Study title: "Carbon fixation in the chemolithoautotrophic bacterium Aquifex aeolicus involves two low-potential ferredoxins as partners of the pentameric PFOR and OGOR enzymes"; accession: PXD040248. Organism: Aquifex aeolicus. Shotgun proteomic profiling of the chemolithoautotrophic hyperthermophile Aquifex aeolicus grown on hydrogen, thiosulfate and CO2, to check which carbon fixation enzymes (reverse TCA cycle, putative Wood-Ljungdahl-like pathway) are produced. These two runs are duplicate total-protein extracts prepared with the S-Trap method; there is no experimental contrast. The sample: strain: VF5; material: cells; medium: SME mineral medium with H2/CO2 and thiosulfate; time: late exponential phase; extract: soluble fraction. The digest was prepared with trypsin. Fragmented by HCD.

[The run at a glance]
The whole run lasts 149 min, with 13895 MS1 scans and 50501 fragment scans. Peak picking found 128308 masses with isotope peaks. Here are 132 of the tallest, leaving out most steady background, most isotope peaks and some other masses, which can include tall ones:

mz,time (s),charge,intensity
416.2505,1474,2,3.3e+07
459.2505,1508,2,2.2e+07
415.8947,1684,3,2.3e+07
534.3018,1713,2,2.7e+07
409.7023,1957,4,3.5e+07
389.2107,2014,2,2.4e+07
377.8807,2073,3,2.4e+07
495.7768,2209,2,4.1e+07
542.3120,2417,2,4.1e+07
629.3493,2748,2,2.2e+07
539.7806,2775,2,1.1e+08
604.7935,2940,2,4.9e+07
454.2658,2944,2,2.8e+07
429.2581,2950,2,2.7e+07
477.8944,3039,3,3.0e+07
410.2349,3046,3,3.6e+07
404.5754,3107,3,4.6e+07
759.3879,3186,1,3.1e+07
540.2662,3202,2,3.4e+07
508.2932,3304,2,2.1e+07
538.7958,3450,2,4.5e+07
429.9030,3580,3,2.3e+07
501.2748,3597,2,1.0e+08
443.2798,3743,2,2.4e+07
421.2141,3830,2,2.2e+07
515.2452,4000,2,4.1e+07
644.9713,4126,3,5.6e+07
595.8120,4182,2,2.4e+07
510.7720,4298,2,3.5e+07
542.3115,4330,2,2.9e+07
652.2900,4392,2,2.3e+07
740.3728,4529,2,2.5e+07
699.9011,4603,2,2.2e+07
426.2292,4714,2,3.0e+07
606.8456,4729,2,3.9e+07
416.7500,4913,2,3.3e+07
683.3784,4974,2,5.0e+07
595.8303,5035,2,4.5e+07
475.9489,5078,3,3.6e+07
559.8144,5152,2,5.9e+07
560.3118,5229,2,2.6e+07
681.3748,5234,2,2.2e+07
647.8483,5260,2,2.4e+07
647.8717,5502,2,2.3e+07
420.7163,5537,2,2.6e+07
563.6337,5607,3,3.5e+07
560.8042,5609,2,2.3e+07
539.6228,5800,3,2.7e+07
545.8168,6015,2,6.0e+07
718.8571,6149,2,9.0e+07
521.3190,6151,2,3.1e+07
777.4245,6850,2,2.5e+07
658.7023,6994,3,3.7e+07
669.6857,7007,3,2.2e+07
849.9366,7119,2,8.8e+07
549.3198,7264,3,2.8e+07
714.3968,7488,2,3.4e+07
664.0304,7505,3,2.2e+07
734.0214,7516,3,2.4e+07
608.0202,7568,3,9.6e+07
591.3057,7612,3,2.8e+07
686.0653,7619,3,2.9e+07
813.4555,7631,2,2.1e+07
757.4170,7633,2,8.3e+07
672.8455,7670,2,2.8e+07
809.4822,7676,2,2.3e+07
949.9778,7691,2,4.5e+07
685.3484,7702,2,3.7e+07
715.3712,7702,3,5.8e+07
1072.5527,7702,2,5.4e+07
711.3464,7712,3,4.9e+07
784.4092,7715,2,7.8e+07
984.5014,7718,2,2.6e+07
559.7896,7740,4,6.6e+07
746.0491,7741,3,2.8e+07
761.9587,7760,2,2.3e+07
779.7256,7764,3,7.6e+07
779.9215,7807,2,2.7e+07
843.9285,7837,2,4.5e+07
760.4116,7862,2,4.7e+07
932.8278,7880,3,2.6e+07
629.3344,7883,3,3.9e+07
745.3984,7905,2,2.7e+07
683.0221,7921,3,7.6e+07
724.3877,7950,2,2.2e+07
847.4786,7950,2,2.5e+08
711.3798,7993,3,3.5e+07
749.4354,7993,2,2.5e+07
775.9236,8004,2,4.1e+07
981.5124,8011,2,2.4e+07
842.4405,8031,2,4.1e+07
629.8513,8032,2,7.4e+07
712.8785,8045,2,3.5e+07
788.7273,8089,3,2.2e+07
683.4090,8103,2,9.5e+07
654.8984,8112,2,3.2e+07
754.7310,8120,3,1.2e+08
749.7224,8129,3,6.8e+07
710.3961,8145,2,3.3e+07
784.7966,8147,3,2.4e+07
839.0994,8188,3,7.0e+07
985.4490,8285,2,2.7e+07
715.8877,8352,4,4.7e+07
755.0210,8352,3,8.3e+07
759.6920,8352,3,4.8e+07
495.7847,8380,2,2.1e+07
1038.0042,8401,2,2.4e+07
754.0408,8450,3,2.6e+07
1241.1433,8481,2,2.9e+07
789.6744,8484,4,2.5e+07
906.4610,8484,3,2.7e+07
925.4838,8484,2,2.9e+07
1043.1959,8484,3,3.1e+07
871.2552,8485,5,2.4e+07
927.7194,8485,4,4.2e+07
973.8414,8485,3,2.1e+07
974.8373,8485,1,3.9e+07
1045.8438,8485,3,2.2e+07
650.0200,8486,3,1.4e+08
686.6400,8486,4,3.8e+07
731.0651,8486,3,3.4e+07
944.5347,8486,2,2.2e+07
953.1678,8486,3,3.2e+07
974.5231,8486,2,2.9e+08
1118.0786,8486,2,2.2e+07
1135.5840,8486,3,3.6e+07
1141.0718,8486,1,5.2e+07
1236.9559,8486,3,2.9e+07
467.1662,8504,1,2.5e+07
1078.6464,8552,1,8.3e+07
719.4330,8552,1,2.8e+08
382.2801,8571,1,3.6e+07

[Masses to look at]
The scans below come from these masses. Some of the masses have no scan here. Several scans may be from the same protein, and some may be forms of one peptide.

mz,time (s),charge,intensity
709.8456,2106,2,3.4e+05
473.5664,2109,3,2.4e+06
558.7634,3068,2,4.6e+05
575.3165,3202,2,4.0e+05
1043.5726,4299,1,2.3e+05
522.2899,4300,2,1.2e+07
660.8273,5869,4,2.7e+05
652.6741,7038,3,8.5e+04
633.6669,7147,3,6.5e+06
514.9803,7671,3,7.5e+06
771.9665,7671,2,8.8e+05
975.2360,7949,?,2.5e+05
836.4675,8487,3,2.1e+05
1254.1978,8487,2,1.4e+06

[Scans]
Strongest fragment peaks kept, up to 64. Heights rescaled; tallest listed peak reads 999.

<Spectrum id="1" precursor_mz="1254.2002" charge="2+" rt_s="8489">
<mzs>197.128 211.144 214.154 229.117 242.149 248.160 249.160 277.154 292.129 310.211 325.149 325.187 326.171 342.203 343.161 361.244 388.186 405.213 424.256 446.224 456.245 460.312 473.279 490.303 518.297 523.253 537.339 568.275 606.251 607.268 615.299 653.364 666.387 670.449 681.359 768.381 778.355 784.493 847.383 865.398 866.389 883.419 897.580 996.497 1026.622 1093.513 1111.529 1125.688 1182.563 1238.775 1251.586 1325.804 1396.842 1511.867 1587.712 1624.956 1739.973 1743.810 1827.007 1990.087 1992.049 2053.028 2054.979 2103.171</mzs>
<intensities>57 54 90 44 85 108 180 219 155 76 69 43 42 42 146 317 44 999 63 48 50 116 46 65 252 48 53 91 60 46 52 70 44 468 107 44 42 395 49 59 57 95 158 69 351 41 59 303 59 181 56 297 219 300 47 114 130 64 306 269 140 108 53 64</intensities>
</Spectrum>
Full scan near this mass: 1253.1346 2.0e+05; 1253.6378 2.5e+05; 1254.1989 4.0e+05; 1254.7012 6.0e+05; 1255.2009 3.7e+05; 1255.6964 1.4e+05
Marked peaks: 405.213 (b3), 670.449 (y6), 784.493 (y7), 1026.622 (y9), 361.244 (y3), 1827.007 (y17), 1125.688 (y10), 1511.867 (y14), 1325.804 (y12), 1990.087 (y18), 518.297 (b4), 1396.842 (y13), 277.154 (b2), 1238.775 (y11), 249.160 (a2), 897.580 (y8), 292.129 (YQ internal), 1739.973 (y16), 460.312 (y4), 1624.956 (y15), 248.160 (y2), 681.359 (b5), 883.419 (b7), 568.275 (YQIY internal), 214.154 (QI-CO internal), 242.149 (QI internal), 310.211 (PLV internal), 653.364 (a5), 996.497 (b8), 490.303 (a4), 2103.171 (y19), 424.256 (NPLV internal), 1111.529 (b9), 1182.563 (b10), 866.389 (b7-NH3), 1251.586 (b11-H2O), 211.144 (PL internal), 456.245 (VEIN internal), 229.117 (DL internal), 388.186 (b3-NH3), 325.187 (INP internal), 342.203 (LVE internal), 1093.513 (b9-H2O)
Matches:
1. LYQIYSDLDASLVEINPLVLTK, good, 90%

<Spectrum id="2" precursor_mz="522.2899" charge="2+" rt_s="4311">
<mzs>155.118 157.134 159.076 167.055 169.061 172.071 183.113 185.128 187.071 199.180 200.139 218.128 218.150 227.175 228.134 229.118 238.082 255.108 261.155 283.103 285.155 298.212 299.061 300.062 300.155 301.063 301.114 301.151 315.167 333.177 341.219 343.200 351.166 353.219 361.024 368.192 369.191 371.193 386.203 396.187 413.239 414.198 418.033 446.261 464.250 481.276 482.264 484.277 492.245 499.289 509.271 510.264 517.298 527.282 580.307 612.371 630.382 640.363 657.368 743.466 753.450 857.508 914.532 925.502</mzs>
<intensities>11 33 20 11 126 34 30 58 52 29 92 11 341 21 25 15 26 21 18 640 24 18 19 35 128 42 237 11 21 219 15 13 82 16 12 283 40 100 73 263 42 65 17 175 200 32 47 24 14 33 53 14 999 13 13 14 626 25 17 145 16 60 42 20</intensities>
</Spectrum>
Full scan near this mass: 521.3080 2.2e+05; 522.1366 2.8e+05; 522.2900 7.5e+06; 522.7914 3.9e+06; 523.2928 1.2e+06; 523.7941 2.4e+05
Marked peaks: 517.298 (y5), 283.103 (b3-H2O), 630.382 (y6), 218.150 (y2), 396.187 (b4-H2O), 301.114 (b3), 333.177 (y3), 446.261 (y4), 743.466 (y7), 300.155 (ALD internal), 169.061 (b2-H2O), 371.193 (ALDA internal), 200.139 (y2-H2O), 386.203 (a4), 414.198 (b4), 857.508 (y8), 185.128 (IA internal), 509.271 (b5-H2O), 187.071 (b2), 914.532 (y9), 413.239 (IALD internal), 172.071 (GN internal), 499.289 (y5-H2O), 157.134 (IA-CO internal), 199.180 (LI-CO internal), 228.134 (NL internal), 285.155 (GNL internal), 227.175 (LI internal), 315.167 (y3-H2O), 159.076 (a2), 298.212 (LIA internal), 341.219 (NLI internal), 229.118 (LD internal), 612.371 (y6-H2O), 527.282 (b5), 580.307 (b6-H2O)
Matches:
1. EGNLIALDAK, firm, 99%

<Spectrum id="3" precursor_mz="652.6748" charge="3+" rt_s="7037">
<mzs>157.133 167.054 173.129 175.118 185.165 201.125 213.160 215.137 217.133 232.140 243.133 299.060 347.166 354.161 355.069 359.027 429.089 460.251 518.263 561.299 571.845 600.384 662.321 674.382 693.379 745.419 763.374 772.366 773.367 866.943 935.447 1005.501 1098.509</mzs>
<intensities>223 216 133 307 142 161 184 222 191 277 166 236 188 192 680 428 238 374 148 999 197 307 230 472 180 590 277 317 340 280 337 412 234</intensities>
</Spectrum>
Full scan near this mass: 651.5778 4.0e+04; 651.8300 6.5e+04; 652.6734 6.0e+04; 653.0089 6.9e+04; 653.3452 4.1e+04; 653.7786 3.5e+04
Marked peaks: 561.299 (y4), 745.419 (y6), 674.382 (y5), 460.251 (y3), 935.447 (b8), 175.118 (y1), 1098.509 (b9), 347.166 (y2)
Matches:
1. ATNIDKEYYLAITLD[+57.0215]R, fair, 70%

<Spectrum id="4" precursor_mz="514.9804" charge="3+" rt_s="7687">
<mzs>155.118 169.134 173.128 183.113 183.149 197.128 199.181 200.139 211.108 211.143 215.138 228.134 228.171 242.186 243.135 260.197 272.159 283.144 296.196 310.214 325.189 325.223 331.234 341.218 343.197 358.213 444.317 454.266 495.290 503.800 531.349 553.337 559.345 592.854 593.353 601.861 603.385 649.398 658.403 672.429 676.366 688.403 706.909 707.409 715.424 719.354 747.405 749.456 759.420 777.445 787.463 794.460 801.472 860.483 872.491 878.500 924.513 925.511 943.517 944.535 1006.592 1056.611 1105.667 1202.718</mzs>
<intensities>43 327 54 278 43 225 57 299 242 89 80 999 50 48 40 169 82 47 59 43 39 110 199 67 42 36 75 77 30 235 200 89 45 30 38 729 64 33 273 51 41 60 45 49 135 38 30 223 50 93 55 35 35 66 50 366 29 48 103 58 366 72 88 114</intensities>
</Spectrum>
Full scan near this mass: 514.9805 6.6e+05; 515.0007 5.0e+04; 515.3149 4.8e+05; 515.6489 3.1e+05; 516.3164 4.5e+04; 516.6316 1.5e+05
Marked peaks: 228.134 (b2), 601.861 (y11^2), 878.500 (y8), 1006.592 (y9), 169.134 (PV-CO internal), 200.139 (a2), 658.403 (y12^2), 211.108 (b2-NH3), 503.800 (y9^2), 197.128 (PV internal), 749.456 (y7), 531.349 (y5), 331.234 (y3), 260.197 (y2), 715.424 (y13^2), 1202.718 (y11), 325.223 (PVK internal), 777.445 (b7-NH3), 553.337 (y10^2), 211.143 (LP internal), 1105.667 (y10), 272.159 (ASI internal), 454.266 (PVKE internal), 444.317 (y4), 341.218 (b3), 860.483 (y8-H2O), 228.171 (VK internal), 707.409 (y13-NH3^2 isotope), 242.186 (y2-H2O), 706.909 (y13-NH3^2), 310.214 (LPV internal), 183.149 (LP-CO internal), 343.197 (ASIA internal), 325.189 (NLP internal), 593.353 (y11-NH3^2), 649.398 (y12-H2O^2), 592.854 (y11-H2O^2), 495.290 (y9-NH3^2), 924.513 (b8-NH3)
Matches:
1. LNLPVKEFASIALK, firm, 99%

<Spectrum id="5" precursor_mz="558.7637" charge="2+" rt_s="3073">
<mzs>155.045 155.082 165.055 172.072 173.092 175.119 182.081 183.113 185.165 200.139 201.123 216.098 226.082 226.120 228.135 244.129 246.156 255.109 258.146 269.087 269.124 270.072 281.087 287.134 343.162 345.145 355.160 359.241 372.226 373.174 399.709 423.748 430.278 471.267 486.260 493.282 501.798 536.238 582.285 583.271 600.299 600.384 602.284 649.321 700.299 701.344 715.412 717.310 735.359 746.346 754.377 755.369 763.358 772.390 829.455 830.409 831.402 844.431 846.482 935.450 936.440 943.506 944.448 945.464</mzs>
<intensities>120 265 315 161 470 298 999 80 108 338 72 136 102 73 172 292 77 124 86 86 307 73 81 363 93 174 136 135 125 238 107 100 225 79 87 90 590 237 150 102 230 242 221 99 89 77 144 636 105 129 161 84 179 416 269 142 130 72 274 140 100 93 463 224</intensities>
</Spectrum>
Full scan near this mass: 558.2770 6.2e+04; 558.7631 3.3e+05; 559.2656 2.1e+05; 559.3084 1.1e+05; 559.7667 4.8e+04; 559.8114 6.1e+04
Marked peaks: 182.081 (y1), 717.310 (y5), 173.092 (b2), 944.448 (y7), 772.390 (b7), 287.134 (b3), 269.124 (b3-H2O), 155.082 (b2-H2O), 373.174 (DKE internal), 536.238 (DKEY internal), 602.284 (y4), 345.145 (y2), 754.377 (b7-H2O), 935.450 (b8), 355.160 (DKE-H2O internal), 343.162 (NID internal), 486.260 (IDKE internal), 755.369 (b7-NH3)
Matches:
1. ATNIDKEYY, firm, 99%

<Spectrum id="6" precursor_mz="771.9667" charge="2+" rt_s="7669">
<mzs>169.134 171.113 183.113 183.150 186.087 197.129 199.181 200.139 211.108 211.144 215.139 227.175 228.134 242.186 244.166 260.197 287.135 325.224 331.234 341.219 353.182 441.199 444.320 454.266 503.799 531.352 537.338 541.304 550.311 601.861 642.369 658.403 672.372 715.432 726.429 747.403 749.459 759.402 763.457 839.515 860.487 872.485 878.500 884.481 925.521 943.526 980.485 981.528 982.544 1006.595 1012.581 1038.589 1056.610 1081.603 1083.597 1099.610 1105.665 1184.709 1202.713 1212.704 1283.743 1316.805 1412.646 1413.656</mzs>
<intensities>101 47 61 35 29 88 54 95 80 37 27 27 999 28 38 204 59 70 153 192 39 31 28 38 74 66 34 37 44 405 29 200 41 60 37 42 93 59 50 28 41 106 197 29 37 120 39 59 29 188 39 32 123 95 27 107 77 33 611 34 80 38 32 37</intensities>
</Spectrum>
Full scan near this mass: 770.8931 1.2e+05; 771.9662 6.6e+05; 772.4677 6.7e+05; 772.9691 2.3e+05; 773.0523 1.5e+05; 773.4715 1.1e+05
The same neutral mass as scan 4, at another charge and at about the same time. Recurring here: that scan's y8, y9, y9^2, y10, y11, y11^2, y12^2 and y13^2.
Marked peaks: 228.134 (b2), 1202.713 (y11), 601.861 (y11^2), 260.197 (y2), 658.403 (y12^2), 878.500 (y8), 341.219 (b3), 1006.595 (y9), 331.234 (y3), 1099.610 (b10), 169.134 (PV-CO internal), 1081.603 (b10-H2O), 200.139 (a2), 749.459 (y7), 197.129 (PV internal), 211.108 (b2-NH3), 1283.743 (b12), 1105.665 (y10), 503.799 (y9^2), 325.224 (PVK internal), 531.352 (y5), 715.432 (y13^2), 763.457 (parent-NH3^2), 550.311 (b10^2), 672.372 (PVKEFA internal), 860.487 (y8-H2O), 1012.581 (b9), 454.266 (PVKE internal), 211.144 (LP internal), 541.304 (b10-H2O^2), 183.150 (LP-CO internal), 1212.704 (b11), 537.338 (b5), 1184.709 (y11-H2O), 642.369 (b12^2), 242.186 (y2-H2O), 444.320 (y4)
Matches:
1. LNLPVKEFASIALK, firm, 99%

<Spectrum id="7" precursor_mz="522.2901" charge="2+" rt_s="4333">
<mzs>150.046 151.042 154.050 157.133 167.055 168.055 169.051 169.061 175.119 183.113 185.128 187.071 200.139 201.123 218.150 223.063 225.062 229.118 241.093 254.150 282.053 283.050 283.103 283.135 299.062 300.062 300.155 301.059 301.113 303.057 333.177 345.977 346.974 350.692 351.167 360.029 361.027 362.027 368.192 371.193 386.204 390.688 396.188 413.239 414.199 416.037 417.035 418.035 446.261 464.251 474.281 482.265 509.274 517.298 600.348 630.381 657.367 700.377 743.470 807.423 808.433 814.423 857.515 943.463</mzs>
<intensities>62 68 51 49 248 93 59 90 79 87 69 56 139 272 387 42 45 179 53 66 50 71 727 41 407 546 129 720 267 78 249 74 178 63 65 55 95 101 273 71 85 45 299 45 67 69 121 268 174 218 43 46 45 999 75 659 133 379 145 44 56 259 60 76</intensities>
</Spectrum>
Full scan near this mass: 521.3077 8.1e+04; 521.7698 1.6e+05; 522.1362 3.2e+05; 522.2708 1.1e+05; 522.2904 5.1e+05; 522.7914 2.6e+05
Same precursor as scan 2 and at about the same time. Recurring here: that scan's b4, y2, y3, y4, y5, y6, y7 and y8.
Marked peaks: 517.298 (y5), 283.103 (b3-H2O), 630.381 (y6), 218.150 (y2), 396.188 (b4-H2O), 201.123 (y2-NH3), 301.113 (b3), 333.177 (y3), 229.118 (LD internal), 446.261 (y4), 743.470 (y7), 200.139 (y2-H2O), 300.155 (ALD internal), 169.061 (b2-H2O), 386.204 (a4), 371.193 (ALDA internal), 185.128 (IA internal), 414.199 (b4), 857.515 (y8), 187.071 (b2), 157.133 (IA-CO internal), 509.274 (b5-H2O), 413.239 (IALD internal)
Matches:
1. EGNLIALDAK, firm, 99%

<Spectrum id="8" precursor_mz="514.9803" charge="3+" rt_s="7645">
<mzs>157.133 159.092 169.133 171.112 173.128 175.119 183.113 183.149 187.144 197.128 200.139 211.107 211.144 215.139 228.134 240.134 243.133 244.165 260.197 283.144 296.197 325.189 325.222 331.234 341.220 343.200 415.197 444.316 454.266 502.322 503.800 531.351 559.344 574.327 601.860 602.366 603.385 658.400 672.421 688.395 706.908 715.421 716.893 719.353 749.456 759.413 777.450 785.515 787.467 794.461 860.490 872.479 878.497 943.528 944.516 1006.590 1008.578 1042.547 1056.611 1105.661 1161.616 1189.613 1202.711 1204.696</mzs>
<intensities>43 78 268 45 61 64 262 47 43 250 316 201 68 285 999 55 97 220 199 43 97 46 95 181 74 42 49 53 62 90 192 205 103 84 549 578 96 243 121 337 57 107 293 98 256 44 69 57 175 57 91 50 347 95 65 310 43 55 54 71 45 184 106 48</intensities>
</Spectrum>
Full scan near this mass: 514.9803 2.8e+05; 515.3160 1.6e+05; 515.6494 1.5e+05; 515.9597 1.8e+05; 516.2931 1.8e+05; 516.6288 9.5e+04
The same neutral mass as scan 6, in a different charge state and at about the same time. Recurring here: scan 6's y8, y9, y9^2, y10, y11, y11^2, y12^2 and y13^2.
Marked peaks: 228.134 (b2), 602.366 (y11^2 isotope), 601.860 (y11^2), 878.497 (y8), 200.139 (a2), 1006.590 (y9), 169.133 (PV-CO internal), 749.456 (y7), 197.128 (PV internal), 658.400 (y12^2), 531.351 (y5), 211.107 (b2-NH3), 260.197 (y2), 503.800 (y9^2), 331.234 (y3), 715.421 (y13^2), 1202.711 (y11), 325.222 (PVK internal), 860.490 (y8-H2O), 341.220 (b3), 1105.661 (y10), 777.450 (b7-NH3), 211.144 (LP internal), 454.266 (PVKE internal), 706.908 (y13-NH3^2), 444.316 (y4), 183.149 (LP-CO internal), 325.189 (NLP internal), 343.200 (ASIA internal)
Matches:
1. LNLPVKEFASIALK, firm, 99%

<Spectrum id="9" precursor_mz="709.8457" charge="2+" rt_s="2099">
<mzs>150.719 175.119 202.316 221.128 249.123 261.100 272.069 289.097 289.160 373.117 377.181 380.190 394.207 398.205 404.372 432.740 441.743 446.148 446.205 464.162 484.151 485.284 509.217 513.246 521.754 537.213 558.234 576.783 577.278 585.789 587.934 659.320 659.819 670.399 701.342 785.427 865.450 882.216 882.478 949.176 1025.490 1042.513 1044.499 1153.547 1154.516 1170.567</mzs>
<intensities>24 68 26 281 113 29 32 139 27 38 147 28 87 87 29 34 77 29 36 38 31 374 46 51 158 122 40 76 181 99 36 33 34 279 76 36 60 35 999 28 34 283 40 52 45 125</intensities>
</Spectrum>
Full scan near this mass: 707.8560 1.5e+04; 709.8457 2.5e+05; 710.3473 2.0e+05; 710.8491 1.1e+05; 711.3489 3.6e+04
Marked peaks: 882.478 (y8), 485.284 (y4), 1042.513 (y9), 221.128 (a2), 670.399 (y6), 577.278 (y10-NH3^2), 521.754 (y9^2), 377.181 (b3), 289.097 (QC[+57.0215] internal), 1170.567 (y10), 537.213 (b4), 249.123 (b2), 585.789 (y10^2), 398.205 (PDGK internal), 441.743 (y8^2), 576.783 (y10-H2O^2), 175.119 (y1), 865.450 (y8-NH3), 1153.547 (y10-NH3), 513.246 (y9-NH3^2), 509.217 (a4), 373.117 (C[+57.0215]PD internal), 785.427 (y7), 1025.490 (y9-NH3), 659.819 (y11^2 isotope), 432.740 (y8-H2O^2), 659.320 (y11^2), 261.100 (QC[+57.0215]-CO internal), 289.160 (y2)
Matches:
1. TFQC[+57.0215]PDGKPVNR, firm, 99%

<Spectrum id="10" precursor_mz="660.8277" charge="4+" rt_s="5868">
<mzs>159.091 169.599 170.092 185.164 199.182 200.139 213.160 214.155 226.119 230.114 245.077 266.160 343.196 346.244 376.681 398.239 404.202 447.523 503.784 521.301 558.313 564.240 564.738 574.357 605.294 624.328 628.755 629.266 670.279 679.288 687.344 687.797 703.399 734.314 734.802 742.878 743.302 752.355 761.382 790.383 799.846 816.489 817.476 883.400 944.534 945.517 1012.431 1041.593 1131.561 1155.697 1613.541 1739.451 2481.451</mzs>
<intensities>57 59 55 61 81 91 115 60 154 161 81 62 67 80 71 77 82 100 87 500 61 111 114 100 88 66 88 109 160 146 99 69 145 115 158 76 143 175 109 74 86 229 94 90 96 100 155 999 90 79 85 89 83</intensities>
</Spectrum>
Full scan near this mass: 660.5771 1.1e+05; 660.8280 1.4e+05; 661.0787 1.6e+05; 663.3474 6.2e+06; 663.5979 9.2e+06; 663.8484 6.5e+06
Marked peaks: 1041.593 (y9), 521.301 (y9^2), 816.489 (y7), 752.355 (b6), 230.114 (TQ internal), 670.279 (b11-H2O^2), 734.802 (b12-NH3^2), 1012.431 (b8), 226.119 (PQ internal), 679.288 (b11^2), 703.399 (y6), 743.302 (b12^2), 734.314 (b12-H2O^2), 564.738 (b9^2 isotope), 564.240 (b9^2), 574.357 (y5), 944.534 (y8), 200.139 (AK internal), 883.400 (b7), 605.294 (b5-H2O), 628.755 (b10^2), 799.846 (b13^2), 245.077 (ED internal), 346.244 (y3), 376.681 (b6^2), 343.196 (y6-H2O^2), 266.160 (b2)
Matches:
1. HKDLEEMEDETQLPQLEVEAKK picked at isotope +1, firm, 99%

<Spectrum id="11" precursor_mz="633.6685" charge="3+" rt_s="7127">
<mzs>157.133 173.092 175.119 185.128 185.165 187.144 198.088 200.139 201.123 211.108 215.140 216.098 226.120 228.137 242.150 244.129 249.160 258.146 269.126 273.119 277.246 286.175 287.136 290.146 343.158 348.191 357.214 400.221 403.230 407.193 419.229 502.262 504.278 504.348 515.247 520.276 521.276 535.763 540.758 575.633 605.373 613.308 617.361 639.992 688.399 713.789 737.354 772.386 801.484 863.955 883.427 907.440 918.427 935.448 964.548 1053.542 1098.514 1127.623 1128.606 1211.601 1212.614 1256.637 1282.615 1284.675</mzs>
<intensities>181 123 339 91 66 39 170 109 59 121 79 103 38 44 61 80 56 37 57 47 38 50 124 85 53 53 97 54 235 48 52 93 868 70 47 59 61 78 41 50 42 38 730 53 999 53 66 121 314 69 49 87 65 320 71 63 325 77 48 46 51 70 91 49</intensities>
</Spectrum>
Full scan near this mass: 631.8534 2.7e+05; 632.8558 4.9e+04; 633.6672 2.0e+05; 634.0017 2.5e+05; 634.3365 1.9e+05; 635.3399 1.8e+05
Relative to scan 5, this peptide measures about 782.47 Da heavier. Shared peaks include scan 5's b2, b3, b7 and b8. Shifted by that mass: that scan's y1 to 964.548 (y8 here).
Marked peaks: 688.399 (y6), 504.278 (y4), 617.361 (y5), 175.119 (y1), 1098.514 (b9), 935.448 (b8), 801.484 (y7), 403.230 (y3), 157.133 (LA-CO internal), 198.088 (TN-H2O internal), 287.136 (b3), 173.092 (b2), 772.386 (b7), 216.098 (TN internal), 357.214 (IDK internal), 185.128 (LA internal), 290.146 (y2), 244.129 (y4-NH3^2), 215.140 (IT internal), 964.548 (y8), 863.955 (y14^2), 918.427 (b8-NH3), 269.126 (b3-H2O), 400.221 (b4), 348.191 (YLA internal), 1212.614 (b10 isotope), 286.175 (AIT internal), 273.119 (y2-NH3), 515.247 (b5), 1211.601 (b10), 540.758 (b9-H2O^2), 187.144 (IT-CO internal), 258.146 (KE internal)
Matches:
1. ATNIDKEYYLAITLDR, firm, 99%

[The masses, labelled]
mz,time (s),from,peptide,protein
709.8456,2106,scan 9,TFQC[+57.0215]PDGKPVNR,sucC
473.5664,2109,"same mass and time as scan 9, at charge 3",TFQC[+57.0215]PDGKPVNR,sucC
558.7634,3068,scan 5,ATNIDKEYY,sucC
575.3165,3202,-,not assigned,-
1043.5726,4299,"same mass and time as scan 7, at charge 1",EGNLIALDAK,sucC
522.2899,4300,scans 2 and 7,EGNLIALDAK,sucC
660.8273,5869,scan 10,HKDLEEMEDETQLPQLEVEAKK picked at isotope +1,sucC
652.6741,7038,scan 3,ATNIDKEYYLAITLD[+57.0215]R (uncertain),"sucC, if the peptide is right"
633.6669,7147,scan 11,ATNIDKEYYLAITLDR,sucC
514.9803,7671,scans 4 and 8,LNLPVKEFASIALK,sucC
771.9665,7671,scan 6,LNLPVKEFASIALK,sucC
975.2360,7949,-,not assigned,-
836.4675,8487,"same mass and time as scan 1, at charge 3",LYQIYSDLDASLVEINPLVLTK,sucC
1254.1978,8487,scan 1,LYQIYSDLDASLVEINPLVLTK,sucC

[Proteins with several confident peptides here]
- Scans 1, 2, 4, 5, 6, 7, 8, 9, 10 and 11: 7 peptides of Succinate--CoA ligase [ADP-forming] subunit beta (sucC, O67546). These scans cover residues 83-94, 100-115, 166-211 and 222-243 of its 385 residues. Scan 3 may belong here too.